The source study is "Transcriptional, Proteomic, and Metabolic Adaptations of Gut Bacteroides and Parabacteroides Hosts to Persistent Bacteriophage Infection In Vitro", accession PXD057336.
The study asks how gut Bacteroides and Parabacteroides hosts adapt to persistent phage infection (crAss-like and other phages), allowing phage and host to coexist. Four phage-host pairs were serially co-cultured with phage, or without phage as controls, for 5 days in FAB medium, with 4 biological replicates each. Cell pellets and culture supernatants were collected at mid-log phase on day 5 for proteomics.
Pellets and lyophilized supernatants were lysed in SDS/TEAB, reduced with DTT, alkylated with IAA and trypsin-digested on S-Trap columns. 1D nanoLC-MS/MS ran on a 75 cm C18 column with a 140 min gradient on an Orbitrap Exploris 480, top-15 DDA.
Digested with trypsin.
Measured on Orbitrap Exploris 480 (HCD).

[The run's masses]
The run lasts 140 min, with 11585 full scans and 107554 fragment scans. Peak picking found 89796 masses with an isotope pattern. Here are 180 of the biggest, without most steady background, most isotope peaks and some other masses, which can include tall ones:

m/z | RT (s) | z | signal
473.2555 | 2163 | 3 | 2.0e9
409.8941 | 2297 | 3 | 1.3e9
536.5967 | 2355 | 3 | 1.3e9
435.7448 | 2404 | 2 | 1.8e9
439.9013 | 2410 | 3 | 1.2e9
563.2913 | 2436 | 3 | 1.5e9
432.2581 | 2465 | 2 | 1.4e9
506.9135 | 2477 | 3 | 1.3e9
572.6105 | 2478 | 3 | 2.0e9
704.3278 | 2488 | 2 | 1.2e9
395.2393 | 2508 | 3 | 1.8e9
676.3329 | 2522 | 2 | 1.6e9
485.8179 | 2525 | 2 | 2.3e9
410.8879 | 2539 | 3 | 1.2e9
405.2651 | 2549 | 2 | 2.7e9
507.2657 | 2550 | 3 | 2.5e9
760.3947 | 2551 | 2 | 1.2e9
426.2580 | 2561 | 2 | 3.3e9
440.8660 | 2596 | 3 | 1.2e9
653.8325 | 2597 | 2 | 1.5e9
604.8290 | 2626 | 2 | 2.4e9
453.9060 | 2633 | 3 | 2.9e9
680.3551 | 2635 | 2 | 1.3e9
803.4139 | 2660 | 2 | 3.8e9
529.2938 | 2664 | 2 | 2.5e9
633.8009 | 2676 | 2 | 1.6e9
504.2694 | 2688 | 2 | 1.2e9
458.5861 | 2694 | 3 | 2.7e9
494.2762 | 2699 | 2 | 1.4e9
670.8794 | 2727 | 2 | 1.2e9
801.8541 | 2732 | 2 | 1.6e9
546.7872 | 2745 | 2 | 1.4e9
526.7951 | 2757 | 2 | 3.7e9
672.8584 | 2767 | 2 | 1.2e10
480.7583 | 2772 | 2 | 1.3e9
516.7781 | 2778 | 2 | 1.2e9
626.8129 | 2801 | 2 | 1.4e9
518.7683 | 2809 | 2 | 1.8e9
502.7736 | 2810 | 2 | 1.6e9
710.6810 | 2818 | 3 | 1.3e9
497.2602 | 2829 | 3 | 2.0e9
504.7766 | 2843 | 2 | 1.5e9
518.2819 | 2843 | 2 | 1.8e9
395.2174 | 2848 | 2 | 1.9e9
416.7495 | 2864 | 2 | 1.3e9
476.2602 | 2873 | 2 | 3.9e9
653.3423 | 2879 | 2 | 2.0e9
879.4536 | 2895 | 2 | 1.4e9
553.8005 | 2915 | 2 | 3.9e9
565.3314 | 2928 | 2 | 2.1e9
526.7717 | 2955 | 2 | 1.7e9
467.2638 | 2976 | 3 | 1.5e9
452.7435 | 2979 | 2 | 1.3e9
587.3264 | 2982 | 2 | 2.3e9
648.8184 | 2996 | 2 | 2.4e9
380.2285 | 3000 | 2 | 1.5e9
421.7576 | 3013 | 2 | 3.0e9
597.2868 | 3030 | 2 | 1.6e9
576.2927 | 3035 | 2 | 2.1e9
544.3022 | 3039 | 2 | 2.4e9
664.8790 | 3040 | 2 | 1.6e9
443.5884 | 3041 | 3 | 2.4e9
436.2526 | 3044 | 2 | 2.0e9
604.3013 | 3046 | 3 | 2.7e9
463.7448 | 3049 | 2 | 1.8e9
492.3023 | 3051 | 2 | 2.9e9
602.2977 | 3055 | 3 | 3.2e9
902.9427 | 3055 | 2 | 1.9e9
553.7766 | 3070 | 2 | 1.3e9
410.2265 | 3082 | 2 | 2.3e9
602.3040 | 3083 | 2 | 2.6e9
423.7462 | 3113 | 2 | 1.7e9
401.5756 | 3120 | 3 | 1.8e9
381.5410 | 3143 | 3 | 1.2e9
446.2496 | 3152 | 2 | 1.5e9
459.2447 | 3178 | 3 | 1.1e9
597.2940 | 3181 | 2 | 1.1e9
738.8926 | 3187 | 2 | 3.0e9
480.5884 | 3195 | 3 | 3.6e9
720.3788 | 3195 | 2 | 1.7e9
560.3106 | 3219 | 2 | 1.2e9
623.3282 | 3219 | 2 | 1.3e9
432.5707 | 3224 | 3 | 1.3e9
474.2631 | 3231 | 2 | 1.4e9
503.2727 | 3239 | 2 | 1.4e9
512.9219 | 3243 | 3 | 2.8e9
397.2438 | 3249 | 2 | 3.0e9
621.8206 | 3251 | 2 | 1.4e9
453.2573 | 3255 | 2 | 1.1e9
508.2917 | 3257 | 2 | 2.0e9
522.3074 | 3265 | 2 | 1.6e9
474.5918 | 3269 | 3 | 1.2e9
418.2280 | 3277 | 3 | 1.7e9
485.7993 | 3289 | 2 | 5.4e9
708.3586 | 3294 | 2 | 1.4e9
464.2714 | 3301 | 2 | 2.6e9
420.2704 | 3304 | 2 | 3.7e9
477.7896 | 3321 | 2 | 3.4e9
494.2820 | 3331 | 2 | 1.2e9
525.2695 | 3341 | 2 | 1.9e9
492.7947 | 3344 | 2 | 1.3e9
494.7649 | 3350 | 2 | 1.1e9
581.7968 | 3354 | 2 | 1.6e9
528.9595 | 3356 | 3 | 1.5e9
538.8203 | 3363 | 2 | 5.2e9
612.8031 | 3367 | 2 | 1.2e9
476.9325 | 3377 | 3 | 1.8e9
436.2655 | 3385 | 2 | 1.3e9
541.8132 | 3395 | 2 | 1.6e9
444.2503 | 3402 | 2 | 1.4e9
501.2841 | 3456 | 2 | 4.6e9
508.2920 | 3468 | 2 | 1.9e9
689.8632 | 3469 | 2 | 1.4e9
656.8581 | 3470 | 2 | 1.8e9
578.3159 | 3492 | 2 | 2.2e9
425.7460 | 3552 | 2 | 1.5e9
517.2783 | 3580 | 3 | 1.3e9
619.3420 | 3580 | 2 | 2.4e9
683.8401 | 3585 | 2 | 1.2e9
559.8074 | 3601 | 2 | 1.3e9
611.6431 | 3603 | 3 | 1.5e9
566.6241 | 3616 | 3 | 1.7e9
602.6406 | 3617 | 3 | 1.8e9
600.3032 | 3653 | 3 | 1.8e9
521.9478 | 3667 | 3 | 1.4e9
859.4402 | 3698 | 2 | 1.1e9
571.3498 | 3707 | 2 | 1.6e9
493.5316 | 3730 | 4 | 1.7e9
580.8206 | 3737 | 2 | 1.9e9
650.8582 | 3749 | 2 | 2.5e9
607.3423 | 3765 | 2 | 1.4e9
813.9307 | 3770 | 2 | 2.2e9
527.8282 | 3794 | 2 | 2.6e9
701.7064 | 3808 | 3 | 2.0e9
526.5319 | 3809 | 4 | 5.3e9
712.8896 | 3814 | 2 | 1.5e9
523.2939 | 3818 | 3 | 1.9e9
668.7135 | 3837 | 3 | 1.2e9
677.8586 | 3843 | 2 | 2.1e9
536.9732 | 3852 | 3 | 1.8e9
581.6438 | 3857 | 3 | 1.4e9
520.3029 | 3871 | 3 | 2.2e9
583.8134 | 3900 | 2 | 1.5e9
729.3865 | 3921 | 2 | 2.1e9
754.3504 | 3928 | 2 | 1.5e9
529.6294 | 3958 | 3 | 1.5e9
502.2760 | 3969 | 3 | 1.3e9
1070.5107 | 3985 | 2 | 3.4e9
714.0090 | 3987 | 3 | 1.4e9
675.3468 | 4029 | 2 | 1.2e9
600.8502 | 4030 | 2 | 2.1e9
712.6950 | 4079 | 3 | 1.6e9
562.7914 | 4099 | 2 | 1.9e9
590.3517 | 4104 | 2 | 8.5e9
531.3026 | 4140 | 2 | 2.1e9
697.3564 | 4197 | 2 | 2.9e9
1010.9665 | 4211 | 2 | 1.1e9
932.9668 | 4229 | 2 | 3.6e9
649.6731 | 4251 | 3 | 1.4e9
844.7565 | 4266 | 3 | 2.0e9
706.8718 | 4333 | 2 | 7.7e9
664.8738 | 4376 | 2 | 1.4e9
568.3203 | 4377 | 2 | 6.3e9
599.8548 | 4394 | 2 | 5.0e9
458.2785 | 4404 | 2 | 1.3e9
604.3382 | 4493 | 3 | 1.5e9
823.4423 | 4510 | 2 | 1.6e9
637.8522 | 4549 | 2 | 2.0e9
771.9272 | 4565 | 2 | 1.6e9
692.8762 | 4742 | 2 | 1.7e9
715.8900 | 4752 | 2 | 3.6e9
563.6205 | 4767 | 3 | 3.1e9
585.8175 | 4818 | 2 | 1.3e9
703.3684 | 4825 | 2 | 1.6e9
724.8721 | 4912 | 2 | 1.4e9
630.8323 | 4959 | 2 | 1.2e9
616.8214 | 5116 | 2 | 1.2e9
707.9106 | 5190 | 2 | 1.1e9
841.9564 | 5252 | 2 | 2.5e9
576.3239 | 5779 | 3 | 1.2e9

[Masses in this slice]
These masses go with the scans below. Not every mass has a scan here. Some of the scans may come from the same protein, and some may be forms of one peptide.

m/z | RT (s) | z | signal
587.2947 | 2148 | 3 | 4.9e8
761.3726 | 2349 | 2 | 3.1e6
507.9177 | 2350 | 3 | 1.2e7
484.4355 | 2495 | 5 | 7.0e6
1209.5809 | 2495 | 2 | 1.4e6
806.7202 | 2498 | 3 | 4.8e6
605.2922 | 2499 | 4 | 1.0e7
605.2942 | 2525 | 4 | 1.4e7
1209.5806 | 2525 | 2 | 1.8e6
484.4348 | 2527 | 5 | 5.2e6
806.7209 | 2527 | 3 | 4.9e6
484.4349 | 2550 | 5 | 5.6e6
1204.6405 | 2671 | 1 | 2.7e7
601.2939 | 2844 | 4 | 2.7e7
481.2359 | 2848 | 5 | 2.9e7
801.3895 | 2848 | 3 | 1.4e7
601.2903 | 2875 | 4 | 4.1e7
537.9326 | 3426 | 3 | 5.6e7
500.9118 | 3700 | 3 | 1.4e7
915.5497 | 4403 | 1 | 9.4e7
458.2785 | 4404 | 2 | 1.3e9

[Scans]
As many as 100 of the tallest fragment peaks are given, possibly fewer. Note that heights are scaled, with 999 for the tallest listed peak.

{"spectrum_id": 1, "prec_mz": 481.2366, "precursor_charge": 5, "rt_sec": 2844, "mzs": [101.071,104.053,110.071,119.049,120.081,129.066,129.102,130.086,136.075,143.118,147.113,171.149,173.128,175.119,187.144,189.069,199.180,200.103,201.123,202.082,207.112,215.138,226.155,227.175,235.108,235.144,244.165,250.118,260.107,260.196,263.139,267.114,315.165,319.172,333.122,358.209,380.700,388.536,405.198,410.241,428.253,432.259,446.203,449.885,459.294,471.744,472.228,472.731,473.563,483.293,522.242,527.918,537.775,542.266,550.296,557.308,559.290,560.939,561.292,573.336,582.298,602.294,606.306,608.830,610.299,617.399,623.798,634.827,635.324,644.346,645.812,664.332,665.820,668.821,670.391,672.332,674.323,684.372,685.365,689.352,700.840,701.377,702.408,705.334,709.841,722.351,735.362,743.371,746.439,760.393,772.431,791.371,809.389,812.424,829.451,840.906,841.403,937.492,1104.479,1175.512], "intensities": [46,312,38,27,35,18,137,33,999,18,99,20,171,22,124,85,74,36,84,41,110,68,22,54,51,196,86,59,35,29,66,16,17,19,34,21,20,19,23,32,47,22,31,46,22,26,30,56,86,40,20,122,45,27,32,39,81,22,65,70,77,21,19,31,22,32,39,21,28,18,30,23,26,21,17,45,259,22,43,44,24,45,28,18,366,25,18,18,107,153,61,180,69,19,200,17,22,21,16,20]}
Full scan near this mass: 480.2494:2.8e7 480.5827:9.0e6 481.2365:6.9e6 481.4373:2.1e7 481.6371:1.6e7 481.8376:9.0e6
Rank 1: LLSNMYVYAGSEHKHDAQNPK - confident, 99%
From: Large ribosomal subunit protein uL13 (rplM, A0A3E4I2M4, Bacteroides intestinalis)
Peak annotations: 147.113 -> y1 | 244.165 -> y2 | 358.209 -> y3 | 557.308 -> y5 | 672.332 -> y6 | 809.389 -> y7 | 405.198 -> y7^2+ | 937.492 -> y8 | 537.775 -> y9^2+ | 602.294 -> y10^2+ | 645.812 -> y11^2+ | 674.323 -> y12^2+ | 449.885 -> y12^3+ | 709.841 -> y13^2+ | 473.563 -> y13^3+ | 791.371 -> y14^2+ | 527.918 -> y14^3+ | 840.906 -> y15^2+ | 560.939 -> y15^3+ | 227.175 -> b2 | 428.253 -> b4 | 559.290 -> b5 | 722.351 -> b6 | 129.102 -> y1-H2O | 130.086 -> y1-NH3 | 226.155 -> y2-H2O | 700.840 -> y13-H2O^2+ | 410.241 -> b4-H2O | 542.266 -> b5-NH3 | 705.334 -> b6-NH3 | 199.180 -> a2 | 129.066 -> int. AG | 173.128 -> int. LS-CO | 200.103 -> int. AQ | 201.123 -> int. LS | 202.082 -> int. SN | 207.112 -> int. YA-CO | 235.108 -> int. YA | 235.144 -> int. YV-CO | 263.139 -> int. YV | 315.165 -> int. LSN | 333.122 -> int. SNM | 101.071 -> imm(Q) | 104.053 -> imm(M) | 110.071 -> imm(H) | 136.075 -> imm(Y) | 841.403 -> y15^2+ iso1

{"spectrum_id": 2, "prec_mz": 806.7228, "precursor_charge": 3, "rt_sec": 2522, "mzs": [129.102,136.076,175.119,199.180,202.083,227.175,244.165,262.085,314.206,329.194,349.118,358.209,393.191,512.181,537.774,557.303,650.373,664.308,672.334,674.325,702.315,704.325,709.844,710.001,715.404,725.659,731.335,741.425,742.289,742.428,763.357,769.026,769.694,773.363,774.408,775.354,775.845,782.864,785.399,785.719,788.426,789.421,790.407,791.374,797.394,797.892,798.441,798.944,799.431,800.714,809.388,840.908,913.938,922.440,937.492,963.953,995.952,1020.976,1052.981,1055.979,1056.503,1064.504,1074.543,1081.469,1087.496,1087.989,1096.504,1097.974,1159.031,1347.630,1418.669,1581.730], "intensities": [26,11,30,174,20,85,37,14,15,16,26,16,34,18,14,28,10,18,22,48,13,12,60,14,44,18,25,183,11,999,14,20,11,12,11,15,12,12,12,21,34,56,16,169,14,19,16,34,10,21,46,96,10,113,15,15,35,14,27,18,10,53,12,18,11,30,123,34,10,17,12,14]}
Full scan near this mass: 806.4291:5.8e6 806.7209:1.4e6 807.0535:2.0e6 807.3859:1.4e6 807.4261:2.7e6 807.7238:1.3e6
Compared with scan 1, this peptide measures about 16.00 Da heavier. Shared peaks include scan 1's y6, y7, y8, y9^2+, y12^2+, y13^2+, y14^2+ and y15^2+.
Rank 1: LLSNM[Oxidation]YVYAGSEHKHDAQNPK - confident, 99%
From: Large ribosomal subunit protein uL13 (rplM, A0A3E4I2M4, Bacteroides intestinalis)
Peak annotations: 244.165 -> y2 | 358.209 -> y3 | 557.303 -> y5 | 672.334 -> y6 | 809.388 -> y7 | 937.492 -> y8 | 1074.543 -> y9 | 537.774 -> y9^2+ | 1347.630 -> y12 | 674.325 -> y12^2+ | 1418.669 -> y13 | 709.844 -> y13^2+ | 1581.730 -> y14 | 791.374 -> y14^2+ | 840.908 -> y15^2+ | 922.440 -> y16^2+ | 995.952 -> y17^2+ | 1052.981 -> y18^2+ | 1096.504 -> y19^2+ | 731.335 -> y19^3+ | 769.026 -> y20^3+ | 227.175 -> b2 | 314.206 -> b3 | 1087.989 -> b19^2+ | 129.102 -> y1-H2O | 782.864 -> y14-NH3^2+ | 913.938 -> y16-NH3^2+ | 963.953 -> y17-CH4SO^2+ | 1020.976 -> y18-CH4SO^2+ | 1087.496 -> y19-H2O^2+ | 199.180 -> a2 | 800.714 -> parent-H2O^3+ | 349.118 -> int. SNM[Oxidation] | 512.181 -> int. SNM[Oxidation]Y | 136.076 -> imm(Y)

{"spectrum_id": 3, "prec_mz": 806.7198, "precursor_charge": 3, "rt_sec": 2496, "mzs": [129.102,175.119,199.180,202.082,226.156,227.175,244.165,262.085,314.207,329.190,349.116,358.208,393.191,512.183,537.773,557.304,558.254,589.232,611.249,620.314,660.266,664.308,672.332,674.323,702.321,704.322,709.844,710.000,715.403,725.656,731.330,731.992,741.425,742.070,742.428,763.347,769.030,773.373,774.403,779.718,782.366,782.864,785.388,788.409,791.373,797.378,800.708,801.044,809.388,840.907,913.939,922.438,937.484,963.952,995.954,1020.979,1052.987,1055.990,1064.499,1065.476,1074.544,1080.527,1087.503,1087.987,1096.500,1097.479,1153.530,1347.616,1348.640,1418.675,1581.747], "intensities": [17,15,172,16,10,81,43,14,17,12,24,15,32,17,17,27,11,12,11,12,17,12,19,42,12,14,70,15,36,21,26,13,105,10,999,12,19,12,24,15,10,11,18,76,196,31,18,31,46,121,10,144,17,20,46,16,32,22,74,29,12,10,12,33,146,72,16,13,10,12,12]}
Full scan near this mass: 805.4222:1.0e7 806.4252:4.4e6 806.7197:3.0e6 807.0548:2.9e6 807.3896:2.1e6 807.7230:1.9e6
The same precursor as scan 2 and at about the same time. The peaks in common include that scan's y14, y14^2+, y15^2+, y16^2+, y17^2+, y19^2+, y19^3+ and y20^3+.
Rank 1: LLSNM[Oxidation]YVYAGSEHKHDAQNPK - confident, 99%
From: Large ribosomal subunit protein uL13 (rplM, A0A3E4I2M4, Bacteroides intestinalis)
Peak annotations: 244.165 -> y2 | 358.208 -> y3 | 557.304 -> y5 | 672.332 -> y6 | 809.388 -> y7 | 937.484 -> y8 | 1074.544 -> y9 | 537.773 -> y9^2+ | 674.323 -> y12^2+ | 1418.675 -> y13 | 709.844 -> y13^2+ | 1581.747 -> y14 | 791.373 -> y14^2+ | 840.907 -> y15^2+ | 922.438 -> y16^2+ | 995.954 -> y17^2+ | 702.321 -> y18^3+ | 1096.500 -> y19^2+ | 731.330 -> y19^3+ | 769.030 -> y20^3+ | 227.175 -> b2 | 314.207 -> b3 | 129.102 -> y1-H2O | 226.156 -> y2-H2O | 782.366 -> y14-H2O^2+ | 782.864 -> y14-NH3^2+ | 963.952 -> y17-CH4SO^2+ | 1064.499 -> y19-CH4SO^2+ | 558.254 -> b5-NH3 | 199.180 -> a2 | 785.388 -> parent-CH4SO^3+ | 801.044 -> parent-NH3^3+ | 202.082 -> int. SN | 262.085 -> int. NM[Oxidation] | 349.116 -> int. SNM[Oxidation] | 512.183 -> int. SNM[Oxidation]Y

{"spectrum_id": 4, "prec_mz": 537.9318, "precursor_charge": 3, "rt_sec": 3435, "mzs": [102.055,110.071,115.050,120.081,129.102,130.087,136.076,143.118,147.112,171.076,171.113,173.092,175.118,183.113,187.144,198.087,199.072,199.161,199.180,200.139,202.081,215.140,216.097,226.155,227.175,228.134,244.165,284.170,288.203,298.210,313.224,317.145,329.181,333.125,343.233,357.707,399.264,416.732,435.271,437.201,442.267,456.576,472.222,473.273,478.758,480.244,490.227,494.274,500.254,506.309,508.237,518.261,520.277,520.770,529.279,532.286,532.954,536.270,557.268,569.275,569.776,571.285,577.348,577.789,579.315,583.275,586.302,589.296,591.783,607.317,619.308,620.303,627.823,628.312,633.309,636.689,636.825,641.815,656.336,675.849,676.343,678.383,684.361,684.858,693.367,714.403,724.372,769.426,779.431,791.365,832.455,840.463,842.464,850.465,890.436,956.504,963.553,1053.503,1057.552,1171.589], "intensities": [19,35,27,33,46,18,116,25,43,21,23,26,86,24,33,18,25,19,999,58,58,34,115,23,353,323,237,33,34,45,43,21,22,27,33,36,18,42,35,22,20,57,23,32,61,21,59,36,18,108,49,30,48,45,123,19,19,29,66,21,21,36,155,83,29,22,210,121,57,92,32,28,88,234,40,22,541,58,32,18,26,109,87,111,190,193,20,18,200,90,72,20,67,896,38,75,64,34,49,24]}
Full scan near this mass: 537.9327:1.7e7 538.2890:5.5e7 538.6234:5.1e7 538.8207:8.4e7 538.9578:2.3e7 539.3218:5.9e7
Rank 1: LLSNMYVYAGSEHK - confident, 99%
From: Large ribosomal subunit protein uL13 (rplM, A0A3E4I2M4, Bacteroides intestinalis)
Peak annotations: 147.112 -> y1 | 284.170 -> y2 | 500.254 -> y4 | 557.268 -> y5 | 628.312 -> y6 | 791.365 -> y7 | 890.436 -> y8 | 1053.503 -> y9 | 227.175 -> b2 | 129.102 -> y1-H2O | 130.087 -> y1-NH3 | 437.201 -> y8-NH3^2+ | 199.180 -> a2 | 198.087 -> int. AGS-H2O | 216.097 -> int. AGS | 333.125 -> int. SNM | 102.055 -> imm(E) | 110.071 -> imm(H) | 136.076 -> imm(Y)
Looks chimeric with: LIATATYVPK (2+), giving 244.165 -> y2 | 298.210 -> b3 | 343.233 -> y3 | 678.383 -> y6 | 779.431 -> y7 | 850.465 -> y8 | 963.553 -> y9

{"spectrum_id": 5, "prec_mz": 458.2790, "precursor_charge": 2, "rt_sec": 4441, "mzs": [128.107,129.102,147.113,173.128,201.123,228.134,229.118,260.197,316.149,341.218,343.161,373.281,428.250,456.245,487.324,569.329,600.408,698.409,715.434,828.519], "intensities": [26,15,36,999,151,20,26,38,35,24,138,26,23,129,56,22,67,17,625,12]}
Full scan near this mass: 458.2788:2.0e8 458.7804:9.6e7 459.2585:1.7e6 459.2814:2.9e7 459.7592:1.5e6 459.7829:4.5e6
Rank 1: SIDINLLK - confident, 99%
From: Large ribosomal subunit protein uL13 (rplM, A0A3E4I2M4, Bacteroides intestinalis)
Peak annotations: 147.113 -> y1 | 260.197 -> y2 | 373.281 -> y3 | 487.324 -> y4 | 600.408 -> y5 | 715.434 -> y6 | 828.519 -> y7 | 201.123 -> b2 | 316.149 -> b3 | 129.102 -> y1-H2O | 698.409 -> y6-NH3 | 173.128 -> a2 | 228.134 -> int. IN | 229.118 -> int. ID | 341.218 -> int. INL | 343.161 -> int. DIN | 456.245 -> int. IDIN

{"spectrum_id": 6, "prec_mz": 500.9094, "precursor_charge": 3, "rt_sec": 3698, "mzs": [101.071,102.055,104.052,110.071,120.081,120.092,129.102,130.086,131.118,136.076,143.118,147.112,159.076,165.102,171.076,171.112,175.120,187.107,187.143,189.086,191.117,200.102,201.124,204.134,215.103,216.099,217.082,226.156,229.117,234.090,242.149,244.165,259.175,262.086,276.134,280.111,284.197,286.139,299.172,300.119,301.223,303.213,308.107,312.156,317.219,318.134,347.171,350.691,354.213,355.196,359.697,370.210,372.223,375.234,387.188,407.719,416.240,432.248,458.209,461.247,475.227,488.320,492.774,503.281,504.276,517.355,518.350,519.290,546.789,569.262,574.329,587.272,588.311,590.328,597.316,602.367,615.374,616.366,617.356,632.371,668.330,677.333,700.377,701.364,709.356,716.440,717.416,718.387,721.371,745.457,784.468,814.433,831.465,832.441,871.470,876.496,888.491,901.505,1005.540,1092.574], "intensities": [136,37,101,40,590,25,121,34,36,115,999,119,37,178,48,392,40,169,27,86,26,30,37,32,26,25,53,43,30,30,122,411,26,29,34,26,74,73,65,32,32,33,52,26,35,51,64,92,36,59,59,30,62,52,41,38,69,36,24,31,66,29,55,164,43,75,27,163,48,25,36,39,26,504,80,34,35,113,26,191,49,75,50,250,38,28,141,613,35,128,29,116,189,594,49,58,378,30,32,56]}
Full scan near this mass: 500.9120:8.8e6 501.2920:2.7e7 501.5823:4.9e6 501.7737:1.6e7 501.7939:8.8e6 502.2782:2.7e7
Rank 1: FC[Carbamidomethyl]TSEMLDTIRK - confident, 99%
From: Mechanosensitive ion channel family protein (DWX27_10360, A0A3E4KSM8, Bacteroides intestinalis)
Peak annotations: 147.112 -> y1 | 303.213 -> y2 | 517.355 -> y4 | 259.175 -> y4^2+ | 632.371 -> y5 | 745.457 -> y6 | 876.496 -> y7 | 1005.540 -> y8 | 503.281 -> y8^2+ | 1092.574 -> y9 | 546.789 -> y9^2+ | 597.316 -> y10^2+ | 677.333 -> y11^2+ | 308.107 -> b2 | 129.102 -> y1-H2O | 130.086 -> y1-NH3 | 588.311 -> y10-H2O^2+ | 668.330 -> y11-H2O^2+ | 280.111 -> a2 | 102.055 -> imm(E) | 104.052 -> imm(M) | 120.081 -> imm(F)
Looks chimeric with: LGIQAFQPK (2+), giving 171.112 -> b2 | 244.165 -> y2 | 284.197 -> b3 | 372.223 -> y3 | 519.290 -> y4 | 590.328 -> y5 | 718.387 -> y6 | 888.491 -> y8

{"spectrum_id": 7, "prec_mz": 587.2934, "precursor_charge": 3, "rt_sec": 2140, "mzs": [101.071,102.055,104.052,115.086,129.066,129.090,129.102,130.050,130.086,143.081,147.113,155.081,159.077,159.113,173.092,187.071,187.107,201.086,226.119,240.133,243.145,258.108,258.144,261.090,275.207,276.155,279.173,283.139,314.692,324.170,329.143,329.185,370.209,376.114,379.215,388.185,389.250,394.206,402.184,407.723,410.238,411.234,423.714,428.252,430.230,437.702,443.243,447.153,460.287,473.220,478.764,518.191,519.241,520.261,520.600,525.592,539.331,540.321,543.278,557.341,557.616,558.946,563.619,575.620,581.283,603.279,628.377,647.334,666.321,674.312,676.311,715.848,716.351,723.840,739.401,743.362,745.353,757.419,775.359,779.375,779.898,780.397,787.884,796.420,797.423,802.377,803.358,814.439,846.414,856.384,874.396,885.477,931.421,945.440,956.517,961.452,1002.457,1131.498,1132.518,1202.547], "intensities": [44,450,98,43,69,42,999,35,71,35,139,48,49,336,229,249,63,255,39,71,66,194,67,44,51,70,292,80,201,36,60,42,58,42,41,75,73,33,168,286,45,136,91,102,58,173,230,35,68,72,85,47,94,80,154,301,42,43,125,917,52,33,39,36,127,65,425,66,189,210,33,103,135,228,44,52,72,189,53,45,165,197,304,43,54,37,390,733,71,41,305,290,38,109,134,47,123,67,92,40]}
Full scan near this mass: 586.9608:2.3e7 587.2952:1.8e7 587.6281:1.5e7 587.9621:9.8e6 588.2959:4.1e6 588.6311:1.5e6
Rank 1: no confident match

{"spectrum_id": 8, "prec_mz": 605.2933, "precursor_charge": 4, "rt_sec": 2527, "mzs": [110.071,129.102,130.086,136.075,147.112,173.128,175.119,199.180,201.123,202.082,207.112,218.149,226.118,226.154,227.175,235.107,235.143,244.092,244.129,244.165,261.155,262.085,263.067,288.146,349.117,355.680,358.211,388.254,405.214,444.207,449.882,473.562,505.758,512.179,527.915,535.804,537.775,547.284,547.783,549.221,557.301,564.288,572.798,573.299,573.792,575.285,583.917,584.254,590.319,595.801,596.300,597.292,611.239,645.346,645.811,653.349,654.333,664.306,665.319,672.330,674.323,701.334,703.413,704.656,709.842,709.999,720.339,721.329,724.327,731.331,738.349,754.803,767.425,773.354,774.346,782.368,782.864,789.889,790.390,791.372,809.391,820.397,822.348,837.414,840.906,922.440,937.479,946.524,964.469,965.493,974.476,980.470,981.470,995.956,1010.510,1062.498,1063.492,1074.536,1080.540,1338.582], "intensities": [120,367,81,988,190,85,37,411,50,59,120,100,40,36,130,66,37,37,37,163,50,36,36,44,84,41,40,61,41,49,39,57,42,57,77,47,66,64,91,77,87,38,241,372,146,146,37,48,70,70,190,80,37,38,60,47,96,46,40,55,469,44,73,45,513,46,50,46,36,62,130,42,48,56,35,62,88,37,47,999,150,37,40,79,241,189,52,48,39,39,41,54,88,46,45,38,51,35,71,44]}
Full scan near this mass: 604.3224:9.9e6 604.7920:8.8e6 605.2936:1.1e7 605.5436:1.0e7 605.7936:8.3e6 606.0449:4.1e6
Same neutral mass as scan 2, in a different charge state and at about the same time. Shared peaks include scan 2's y9^2+, y12^2+, y13^2+, y14^2+, y15^2+, y16^2+, y17^2+ and y19^3+.
Rank 1: LLSNM[Oxidation]YVYAGSEHKHDAQNPK - confident, 99%
From: Large ribosomal subunit protein uL13 (rplM, A0A3E4I2M4, Bacteroides intestinalis)
Peak annotations: 147.112 -> y1 | 244.165 -> y2 | 358.211 -> y3 | 557.301 -> y5 | 672.330 -> y6 | 809.391 -> y7 | 937.479 -> y8 | 1074.536 -> y9 | 537.775 -> y9^2+ | 645.811 -> y11^2+ | 674.323 -> y12^2+ | 449.882 -> y12^3+ | 709.842 -> y13^2+ | 473.562 -> y13^3+ | 791.372 -> y14^2+ | 527.915 -> y14^3+ | 840.906 -> y15^2+ | 922.440 -> y16^2+ | 995.956 -> y17^2+ | 664.306 -> y17^3+ | 731.331 -> y19^3+ | 227.175 -> b2 | 575.285 -> b5 | 738.349 -> b6 | 837.414 -> b7 | 129.102 -> y1-H2O | 130.086 -> y1-NH3 | 226.154 -> y2-H2O | 665.319 -> y12-H2O^2+ | 701.334 -> y13-NH3^2+ | 782.368 -> y14-H2O^2+ | 782.864 -> y14-NH3^2+ | 720.339 -> b6-H2O | 199.180 -> a2 | 173.128 -> int. LS-CO | 201.123 -> int. LS | 202.082 -> int. SN | 207.112 -> int. YA-CO | 235.107 -> int. YA | 262.085 -> int. NM[Oxidation] | 349.117 -> int. SNM[Oxidation] | 512.179 -> int. SNM[Oxidation]Y | 110.071 -> imm(H) | 136.075 -> imm(Y)

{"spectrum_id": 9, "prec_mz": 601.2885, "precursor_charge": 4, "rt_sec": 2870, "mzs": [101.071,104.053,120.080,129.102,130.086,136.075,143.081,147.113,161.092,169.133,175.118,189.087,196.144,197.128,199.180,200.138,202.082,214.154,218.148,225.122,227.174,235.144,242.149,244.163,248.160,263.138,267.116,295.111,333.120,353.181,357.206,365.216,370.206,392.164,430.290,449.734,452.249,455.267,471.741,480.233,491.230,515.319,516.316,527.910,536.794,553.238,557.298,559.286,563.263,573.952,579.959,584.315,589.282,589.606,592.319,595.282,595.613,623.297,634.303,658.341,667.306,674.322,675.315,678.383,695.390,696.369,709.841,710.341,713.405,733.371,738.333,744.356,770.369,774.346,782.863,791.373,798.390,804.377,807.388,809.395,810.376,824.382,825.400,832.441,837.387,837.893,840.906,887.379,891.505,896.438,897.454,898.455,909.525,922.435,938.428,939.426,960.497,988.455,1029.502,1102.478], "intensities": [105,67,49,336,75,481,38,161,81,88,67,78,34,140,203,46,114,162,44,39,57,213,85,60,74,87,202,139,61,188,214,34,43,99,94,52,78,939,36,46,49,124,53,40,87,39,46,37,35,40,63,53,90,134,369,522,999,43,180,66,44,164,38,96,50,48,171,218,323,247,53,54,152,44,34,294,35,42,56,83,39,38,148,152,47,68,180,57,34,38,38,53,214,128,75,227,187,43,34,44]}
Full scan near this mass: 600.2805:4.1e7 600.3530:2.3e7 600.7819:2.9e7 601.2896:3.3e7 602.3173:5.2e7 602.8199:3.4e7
Same neutral mass as scan 1, at another charge and at about the same time. The peaks in common include scan 1's y2, y5, y7, y12^2+, y13^2+, y14^2+, y14^3+ and y15^2+.
Rank 1: LLSNMYVYAGSEHKHDAQNPK - probable, 90%
From: Large ribosomal subunit protein uL13 (rplM, A0A3E4I2M4, Bacteroides intestinalis)
Peak annotations: 147.113 -> y1 | 244.163 -> y2 | 557.298 -> y5 | 809.395 -> y7 | 674.322 -> y12^2+ | 709.841 -> y13^2+ | 791.373 -> y14^2+ | 527.910 -> y14^3+ | 840.906 -> y15^2+ | 922.435 -> y16^2+ | 227.174 -> b2 | 559.286 -> b5 | 129.102 -> y1-H2O | 130.086 -> y1-NH3 | 782.863 -> y14-NH3^2+ | 199.180 -> a2 | 101.071 -> imm(Q) | 104.053 -> imm(M) | 136.075 -> imm(Y) | 710.341 -> y13^2+ iso1
Looks chimeric with: QIQVVAEDATK (2+), giving 242.149 -> b2 | 248.160 -> y2 | 370.206 -> b3 | 563.263 -> y5 | 634.303 -> y6 | 733.371 -> y7 | 832.441 -> y8 | 960.497 -> y9

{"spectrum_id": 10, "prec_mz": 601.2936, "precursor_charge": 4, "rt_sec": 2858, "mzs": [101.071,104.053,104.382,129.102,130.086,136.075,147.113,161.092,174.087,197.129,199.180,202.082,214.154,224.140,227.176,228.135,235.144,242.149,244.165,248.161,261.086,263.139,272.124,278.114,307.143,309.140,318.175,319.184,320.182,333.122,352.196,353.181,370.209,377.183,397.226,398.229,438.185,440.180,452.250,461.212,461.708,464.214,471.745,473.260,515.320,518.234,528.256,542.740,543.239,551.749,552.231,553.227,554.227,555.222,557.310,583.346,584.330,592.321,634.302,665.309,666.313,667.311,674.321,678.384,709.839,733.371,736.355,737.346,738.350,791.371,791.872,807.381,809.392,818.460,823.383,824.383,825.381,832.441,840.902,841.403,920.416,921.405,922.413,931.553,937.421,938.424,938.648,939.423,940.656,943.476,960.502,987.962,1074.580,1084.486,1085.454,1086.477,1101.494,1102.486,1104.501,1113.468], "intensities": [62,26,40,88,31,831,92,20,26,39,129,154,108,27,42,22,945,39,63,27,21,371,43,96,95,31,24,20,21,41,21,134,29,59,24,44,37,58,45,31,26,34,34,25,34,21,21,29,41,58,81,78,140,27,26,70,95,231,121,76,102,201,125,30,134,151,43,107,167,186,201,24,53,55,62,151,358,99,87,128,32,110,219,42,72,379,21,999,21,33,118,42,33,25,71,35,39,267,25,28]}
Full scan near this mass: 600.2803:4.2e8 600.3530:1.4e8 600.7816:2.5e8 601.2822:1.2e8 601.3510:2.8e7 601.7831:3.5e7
Same neutral mass as scan 1, at another charge and at about the same time. Recurring here: that scan's y1, y2, y5, y7, y12^2+, y13^2+, y14^2+ and y15^2+.
Rank 1: LLSNMYVYAGSEHKHDAQNPK - confident, 99%
From: Large ribosomal subunit protein uL13 (rplM, A0A3E4I2M4, Bacteroides intestinalis)
Peak annotations: 147.113 -> y1 | 244.165 -> y2 | 557.310 -> y5 | 809.392 -> y7 | 674.321 -> y12^2+ | 709.839 -> y13^2+ | 791.371 -> y14^2+ | 840.902 -> y15^2+ | 987.962 -> y17^2+ | 227.176 -> b2 | 129.102 -> y1-H2O | 130.086 -> y1-NH3 | 665.309 -> y12-H2O^2+ | 199.180 -> a2 | 101.071 -> imm(Q) | 104.053 -> imm(M) | 136.075 -> imm(Y) | 791.872 -> y14^2+ iso1 | 841.403 -> y15^2+ iso1
Looks chimeric with: VYNSALNMC[Carbamidomethyl]K (2+), giving 263.139 -> b2 | 307.143 -> y2 | 377.183 -> b3 | 438.185 -> y3 | 464.214 -> b4 | 552.231 -> y4 | 823.383 -> y7 | 937.421 -> y8

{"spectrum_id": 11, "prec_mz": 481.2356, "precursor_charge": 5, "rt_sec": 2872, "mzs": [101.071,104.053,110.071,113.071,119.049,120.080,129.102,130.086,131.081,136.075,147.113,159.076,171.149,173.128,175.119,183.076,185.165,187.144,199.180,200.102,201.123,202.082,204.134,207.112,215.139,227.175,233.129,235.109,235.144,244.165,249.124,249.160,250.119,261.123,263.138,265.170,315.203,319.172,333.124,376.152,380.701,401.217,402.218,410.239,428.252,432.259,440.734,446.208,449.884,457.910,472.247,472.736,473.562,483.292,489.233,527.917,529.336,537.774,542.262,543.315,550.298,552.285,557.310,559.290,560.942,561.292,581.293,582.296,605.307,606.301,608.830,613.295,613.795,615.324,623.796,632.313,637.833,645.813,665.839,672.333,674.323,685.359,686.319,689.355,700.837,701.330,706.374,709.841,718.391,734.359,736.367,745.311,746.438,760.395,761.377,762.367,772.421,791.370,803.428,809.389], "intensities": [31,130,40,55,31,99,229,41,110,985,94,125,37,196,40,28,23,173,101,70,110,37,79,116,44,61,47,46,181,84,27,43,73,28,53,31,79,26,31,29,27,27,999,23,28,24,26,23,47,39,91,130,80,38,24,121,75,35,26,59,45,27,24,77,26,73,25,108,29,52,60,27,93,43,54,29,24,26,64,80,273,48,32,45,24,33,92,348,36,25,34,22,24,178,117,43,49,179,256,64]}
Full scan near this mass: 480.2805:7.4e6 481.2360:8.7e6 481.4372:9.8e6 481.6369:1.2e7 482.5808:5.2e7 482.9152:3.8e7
Same neutral mass as scan 10, at another charge and at about the same time. The peaks in common include that scan's b2, y1, y2, y5, y7, y12^2+, y13^2+ and y14^2+.
Rank 1: LLSNMYVYAGSEHKHDAQNPK - confident, 99%
From: Large ribosomal subunit protein uL13 (rplM, A0A3E4I2M4, Bacteroides intestinalis)
Peak annotations: 147.113 -> y1 | 244.165 -> y2 | 557.310 -> y5 | 672.333 -> y6 | 809.389 -> y7 | 537.774 -> y9^2+ | 645.813 -> y11^2+ | 674.323 -> y12^2+ | 449.884 -> y12^3+ | 709.841 -> y13^2+ | 473.562 -> y13^3+ | 791.370 -> y14^2+ | 527.917 -> y14^3+ | 560.942 -> y15^3+ | 227.175 -> b2 | 428.252 -> b4 | 559.290 -> b5 | 129.102 -> y1-H2O | 130.086 -> y1-NH3 | 700.837 -> y13-H2O^2+ | 701.330 -> y13-NH3^2+ | 410.239 -> b4-H2O | 542.262 -> b5-NH3 | 199.180 -> a2 | 333.124 -> int. SNM | 446.208 -> int. LSNM | 101.071 -> imm(Q) | 104.053 -> imm(M) | 110.071 -> imm(H) | 136.075 -> imm(Y)
Looks chimeric with: GTPYDIPAK (2+), giving 159.076 -> b2 | 315.203 -> y3 | 543.315 -> y5 | 706.374 -> y6 | 803.428 -> y7

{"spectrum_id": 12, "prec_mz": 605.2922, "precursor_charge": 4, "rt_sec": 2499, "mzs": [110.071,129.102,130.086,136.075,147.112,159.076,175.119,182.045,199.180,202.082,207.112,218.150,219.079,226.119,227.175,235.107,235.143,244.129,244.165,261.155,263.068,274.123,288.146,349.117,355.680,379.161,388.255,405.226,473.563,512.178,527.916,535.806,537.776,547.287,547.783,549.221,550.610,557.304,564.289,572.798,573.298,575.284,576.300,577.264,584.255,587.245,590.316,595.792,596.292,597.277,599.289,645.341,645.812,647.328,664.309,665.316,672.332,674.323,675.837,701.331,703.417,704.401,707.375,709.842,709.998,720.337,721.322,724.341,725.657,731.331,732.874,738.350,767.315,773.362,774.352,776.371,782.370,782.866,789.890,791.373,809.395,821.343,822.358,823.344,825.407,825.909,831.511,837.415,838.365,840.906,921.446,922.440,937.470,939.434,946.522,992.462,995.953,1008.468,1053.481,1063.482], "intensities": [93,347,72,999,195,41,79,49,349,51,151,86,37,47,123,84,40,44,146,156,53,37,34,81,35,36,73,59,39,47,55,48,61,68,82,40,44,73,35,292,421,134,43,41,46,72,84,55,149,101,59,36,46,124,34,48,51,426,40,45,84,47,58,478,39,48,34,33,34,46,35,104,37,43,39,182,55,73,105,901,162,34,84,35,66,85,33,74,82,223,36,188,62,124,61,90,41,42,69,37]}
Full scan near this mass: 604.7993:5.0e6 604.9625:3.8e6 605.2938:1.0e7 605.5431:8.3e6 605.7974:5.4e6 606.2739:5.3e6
The same neutral mass as scan 3, in a different charge state and at about the same time. Recurring here: scan 3's y9^2+, y12^2+, y13^2+, y14^2+, y15^2+, y16^2+, y17^2+ and y19^3+.
Rank 1: LLSNM[Oxidation]YVYAGSEHKHDAQNPK - confident, 99%
From: Large ribosomal subunit protein uL13 (rplM, A0A3E4I2M4, Bacteroides intestinalis)
Peak annotations: 147.112 -> y1 | 244.165 -> y2 | 557.304 -> y5 | 672.332 -> y6 | 809.395 -> y7 | 537.776 -> y9^2+ | 645.812 -> y11^2+ | 674.323 -> y12^2+ | 709.842 -> y13^2+ | 473.563 -> y13^3+ | 791.373 -> y14^2+ | 527.916 -> y14^3+ | 840.906 -> y15^2+ | 922.440 -> y16^2+ | 995.953 -> y17^2+ | 664.309 -> y17^3+ | 731.331 -> y19^3+ | 227.175 -> b2 | 575.284 -> b5 | 738.350 -> b6 | 837.415 -> b7 | 129.102 -> y1-H2O | 130.086 -> y1-NH3 | 665.316 -> y12-H2O^2+ | 701.331 -> y13-NH3^2+ | 782.370 -> y14-H2O^2+ | 782.866 -> y14-NH3^2+ | 720.337 -> b6-H2O | 721.322 -> b6-NH3 | 199.180 -> a2 | 547.287 -> a5 | 202.082 -> int. SN | 207.112 -> int. YA-CO | 235.107 -> int. YA | 349.117 -> int. SNM[Oxidation] | 379.161 -> int. YAGS | 512.178 -> int. SNM[Oxidation]Y | 110.071 -> imm(H) | 136.075 -> imm(Y)
Looks chimeric with: GTNYENQMVR (2+), giving 159.076 -> b2 | 175.119 -> y1 | 405.226 -> y3 | 647.328 -> y5 | 776.371 -> y6 | 939.434 -> y7 | 1053.481 -> y8

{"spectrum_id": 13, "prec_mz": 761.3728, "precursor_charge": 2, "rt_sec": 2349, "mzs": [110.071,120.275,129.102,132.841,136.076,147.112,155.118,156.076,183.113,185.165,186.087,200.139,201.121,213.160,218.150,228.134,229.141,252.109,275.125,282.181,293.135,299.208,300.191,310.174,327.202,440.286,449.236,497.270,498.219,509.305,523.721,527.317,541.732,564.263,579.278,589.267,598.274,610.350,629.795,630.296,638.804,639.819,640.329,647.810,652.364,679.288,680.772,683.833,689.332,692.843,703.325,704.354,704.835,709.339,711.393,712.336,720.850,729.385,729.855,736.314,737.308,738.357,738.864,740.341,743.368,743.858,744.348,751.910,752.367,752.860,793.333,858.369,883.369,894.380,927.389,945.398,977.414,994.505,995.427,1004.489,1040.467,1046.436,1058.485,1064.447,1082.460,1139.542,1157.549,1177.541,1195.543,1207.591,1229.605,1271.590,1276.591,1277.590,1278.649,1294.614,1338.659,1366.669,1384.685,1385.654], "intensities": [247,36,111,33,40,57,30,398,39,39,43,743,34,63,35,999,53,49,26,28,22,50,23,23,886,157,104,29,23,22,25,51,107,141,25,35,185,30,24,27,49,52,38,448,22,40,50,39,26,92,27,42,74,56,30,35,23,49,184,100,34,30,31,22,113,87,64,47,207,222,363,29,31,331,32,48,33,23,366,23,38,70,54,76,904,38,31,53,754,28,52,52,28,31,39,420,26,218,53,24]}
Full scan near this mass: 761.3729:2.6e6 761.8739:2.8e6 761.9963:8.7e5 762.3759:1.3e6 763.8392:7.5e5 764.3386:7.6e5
Rank 1: NIVLSTTGGDDRHH - confident, 99%
From: DUF4625 domain-containing protein (DWX27_11775, A0AAQ0LMP1, Bacteroides intestinalis)
Peak annotations: 156.076 -> y1 | 293.135 -> y2 | 449.236 -> y3 | 564.263 -> y4 | 679.288 -> y5 | 736.314 -> y6 | 793.333 -> y7 | 894.380 -> y8 | 995.427 -> y9 | 498.219 -> y9^2+ | 1082.460 -> y10 | 541.732 -> y10^2+ | 1195.543 -> y11 | 598.274 -> y11^2+ | 1294.614 -> y12 | 647.810 -> y12^2+ | 704.354 -> y13^2+ | 228.134 -> b2 | 327.202 -> b3 | 440.286 -> b4 | 527.317 -> b5 | 1229.605 -> b12 | 1366.669 -> b13 | 683.833 -> b13^2+ | 275.125 -> y2-H2O | 977.414 -> y9-H2O | 1064.447 -> y10-H2O | 1177.541 -> y11-H2O | 589.267 -> y11-H2O^2+ | 1276.591 -> y12-H2O | 1277.590 -> y12-NH3 | 638.804 -> y12-H2O^2+ | 310.174 -> b3-NH3 | 509.305 -> b5-H2O | 610.350 -> b6-H2O | 200.139 -> a2 | 299.208 -> a3 | 752.367 -> parent-H2O^2+ | 752.860 -> parent-NH3^2+ | 183.113 -> int. LS-H2O | 185.165 -> int. IV-CO | 201.121 -> int. LS | 213.160 -> int. IV | 282.181 -> int. VLS-H2O | 300.191 -> int. VLS | 110.071 -> imm(H)

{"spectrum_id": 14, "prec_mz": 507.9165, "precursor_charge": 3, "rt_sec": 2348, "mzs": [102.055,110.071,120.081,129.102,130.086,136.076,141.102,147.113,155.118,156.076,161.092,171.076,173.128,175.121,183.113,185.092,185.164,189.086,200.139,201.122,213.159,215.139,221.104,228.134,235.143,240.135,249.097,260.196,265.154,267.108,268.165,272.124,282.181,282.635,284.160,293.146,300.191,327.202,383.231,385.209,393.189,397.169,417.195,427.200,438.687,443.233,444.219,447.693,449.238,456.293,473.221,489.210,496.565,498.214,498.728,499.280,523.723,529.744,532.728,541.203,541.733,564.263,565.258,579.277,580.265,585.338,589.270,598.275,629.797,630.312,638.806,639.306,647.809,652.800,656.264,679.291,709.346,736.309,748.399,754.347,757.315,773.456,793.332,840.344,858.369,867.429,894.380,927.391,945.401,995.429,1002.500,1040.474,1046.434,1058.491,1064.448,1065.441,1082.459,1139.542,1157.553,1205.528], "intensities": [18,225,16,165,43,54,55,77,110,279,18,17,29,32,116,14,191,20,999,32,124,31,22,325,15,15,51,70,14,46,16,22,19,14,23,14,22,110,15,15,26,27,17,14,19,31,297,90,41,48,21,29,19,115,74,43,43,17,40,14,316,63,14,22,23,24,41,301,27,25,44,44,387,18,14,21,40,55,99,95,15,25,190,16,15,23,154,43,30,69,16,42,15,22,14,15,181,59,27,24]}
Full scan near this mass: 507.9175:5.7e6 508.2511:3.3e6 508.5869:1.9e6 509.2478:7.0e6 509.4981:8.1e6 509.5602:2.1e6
The same neutral mass as scan 13, at another charge and at about the same time. The peaks in common include that scan's y7, y8, y9, y9^2+, y10, y10^2+, y11^2+ and y12^2+.
Rank 1: NIVLSTTGGDDRHH - confident, 99%
From: DUF4625 domain-containing protein (DWX27_11775, A0AAQ0LMP1, Bacteroides intestinalis)
Peak annotations: 156.076 -> y1 | 449.238 -> y3 | 564.263 -> y4 | 282.635 -> y4^2+ | 679.291 -> y5 | 736.309 -> y6 | 793.332 -> y7 | 397.169 -> y7^2+ | 894.380 -> y8 | 447.693 -> y8^2+ | 995.429 -> y9 | 498.214 -> y9^2+ | 1082.459 -> y10 | 541.733 -> y10^2+ | 598.275 -> y11^2+ | 647.809 -> y12^2+ | 228.134 -> b2 | 327.202 -> b3 | 438.687 -> y8-H2O^2+ | 489.210 -> y9-H2O^2+ | 1064.448 -> y10-H2O | 1065.441 -> y10-NH3 | 532.728 -> y10-H2O^2+ | 589.270 -> y11-H2O^2+ | 638.806 -> y12-H2O^2+ | 200.139 -> a2 | 161.092 -> int. ST-CO | 171.076 -> int. ST-H2O | 173.128 -> int. LS-CO | 183.113 -> int. LS-H2O | 185.164 -> int. IV-CO | 189.086 -> int. ST | 201.122 -> int. LS | 213.159 -> int. IV | 282.181 -> int. VLS-H2O | 300.191 -> int. VLS | 110.071 -> imm(H) | 639.306 -> y12-H2O^2+ iso1

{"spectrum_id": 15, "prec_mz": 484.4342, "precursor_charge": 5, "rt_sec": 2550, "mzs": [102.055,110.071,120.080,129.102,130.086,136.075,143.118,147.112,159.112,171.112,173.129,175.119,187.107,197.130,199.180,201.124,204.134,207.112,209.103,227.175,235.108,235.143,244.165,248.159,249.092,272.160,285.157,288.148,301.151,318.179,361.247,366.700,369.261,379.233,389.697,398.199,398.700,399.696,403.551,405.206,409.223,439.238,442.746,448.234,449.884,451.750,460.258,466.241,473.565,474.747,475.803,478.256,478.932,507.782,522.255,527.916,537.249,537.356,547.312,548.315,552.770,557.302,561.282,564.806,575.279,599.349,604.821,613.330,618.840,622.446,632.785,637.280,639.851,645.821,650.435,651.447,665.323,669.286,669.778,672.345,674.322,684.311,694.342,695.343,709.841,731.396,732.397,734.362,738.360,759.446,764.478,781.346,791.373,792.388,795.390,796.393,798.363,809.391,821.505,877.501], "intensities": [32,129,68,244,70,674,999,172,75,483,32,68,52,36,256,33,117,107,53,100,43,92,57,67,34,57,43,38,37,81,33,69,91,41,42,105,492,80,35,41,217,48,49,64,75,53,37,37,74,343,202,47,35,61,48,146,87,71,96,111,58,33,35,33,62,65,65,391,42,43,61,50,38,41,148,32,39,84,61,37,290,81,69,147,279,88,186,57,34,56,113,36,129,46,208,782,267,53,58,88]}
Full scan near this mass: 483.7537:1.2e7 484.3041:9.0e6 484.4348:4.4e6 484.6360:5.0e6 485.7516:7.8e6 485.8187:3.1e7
Same neutral mass as scan 3, in a different charge state. Shared peaks include scan 3's b2, y2, y5, y7, y12^2+, y13^2+ and y14^2+.
Rank 1: LLSNM[Oxidation]YVYAGSEHKHDAQNPK - confident, 99%
From: Large ribosomal subunit protein uL13 (rplM, A0A3E4I2M4, Bacteroides intestinalis)
Peak annotations: 147.112 -> y1 | 244.165 -> y2 | 557.302 -> y5 | 809.391 -> y7 | 645.821 -> y11^2+ | 674.322 -> y12^2+ | 449.884 -> y12^3+ | 709.841 -> y13^2+ | 473.565 -> y13^3+ | 791.373 -> y14^2+ | 527.916 -> y14^3+ | 227.175 -> b2 | 575.279 -> b5 | 738.360 -> b6 | 129.102 -> y1-H2O | 130.086 -> y1-NH3 | 665.323 -> y12-H2O^2+ | 796.393 -> b14-H2O^2+ | 199.180 -> a2 | 102.055 -> imm(E) | 110.071 -> imm(H) | 136.075 -> imm(Y)
Looks chimeric with: AVTM[Oxidation]ADITK (2+), giving 171.112 -> b2 | 248.159 -> y2 | 272.160 -> b3 | 361.247 -> y3 | 547.312 -> y5 | 694.342 -> y6 | 795.390 -> y7

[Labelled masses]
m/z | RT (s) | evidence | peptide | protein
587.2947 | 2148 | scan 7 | unassigned | -
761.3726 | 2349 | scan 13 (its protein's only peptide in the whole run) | NIVLSTTGGDDRHH | DUF4625 domain-containing protein (A0AAQ0LMP1) (rests on one peptide)
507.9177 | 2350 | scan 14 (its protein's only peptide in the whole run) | NIVLSTTGGDDRHH | DUF4625 domain-containing protein (A0AAQ0LMP1) (rests on one peptide)
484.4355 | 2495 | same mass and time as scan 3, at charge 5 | LLSNM[Oxidation]YVYAGSEHKHDAQNPK | rplM
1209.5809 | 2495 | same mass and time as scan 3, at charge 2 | LLSNM[Oxidation]YVYAGSEHKHDAQNPK | rplM
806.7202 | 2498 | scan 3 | LLSNM[Oxidation]YVYAGSEHKHDAQNPK | rplM
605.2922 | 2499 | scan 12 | LLSNM[Oxidation]YVYAGSEHKHDAQNPK | rplM
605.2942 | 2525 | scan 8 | LLSNM[Oxidation]YVYAGSEHKHDAQNPK | rplM
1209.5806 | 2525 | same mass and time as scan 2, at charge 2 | LLSNM[Oxidation]YVYAGSEHKHDAQNPK | rplM
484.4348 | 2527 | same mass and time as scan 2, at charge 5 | LLSNM[Oxidation]YVYAGSEHKHDAQNPK | rplM
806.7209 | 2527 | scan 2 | LLSNM[Oxidation]YVYAGSEHKHDAQNPK | rplM
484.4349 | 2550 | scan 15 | LLSNM[Oxidation]YVYAGSEHKHDAQNPK | rplM
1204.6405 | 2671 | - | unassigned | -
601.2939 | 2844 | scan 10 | LLSNMYVYAGSEHKHDAQNPK | rplM
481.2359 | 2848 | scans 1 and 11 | LLSNMYVYAGSEHKHDAQNPK | rplM
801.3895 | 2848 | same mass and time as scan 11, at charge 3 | LLSNMYVYAGSEHKHDAQNPK | rplM
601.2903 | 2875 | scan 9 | LLSNMYVYAGSEHKHDAQNPK | rplM
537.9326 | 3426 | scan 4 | LLSNMYVYAGSEHK | rplM
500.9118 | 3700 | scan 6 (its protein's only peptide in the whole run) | FC[Carbamidomethyl]TSEMLDTIRK | Mechanosensitive ion channel family protein (A0A3E4KSM8) (rests on one peptide)
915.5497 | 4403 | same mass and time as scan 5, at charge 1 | SIDINLLK | rplM
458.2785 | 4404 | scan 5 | SIDINLLK | rplM

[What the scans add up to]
- Scans 1, 2, 3, 4, 5, 8, 9, 10, 11, 12 and 15: 3 peptides of Large ribosomal subunit protein uL13 (rplM, A0A3E4I2M4, Bacteroides intestinalis). These scans cover residues 125-153 of its 153 residues.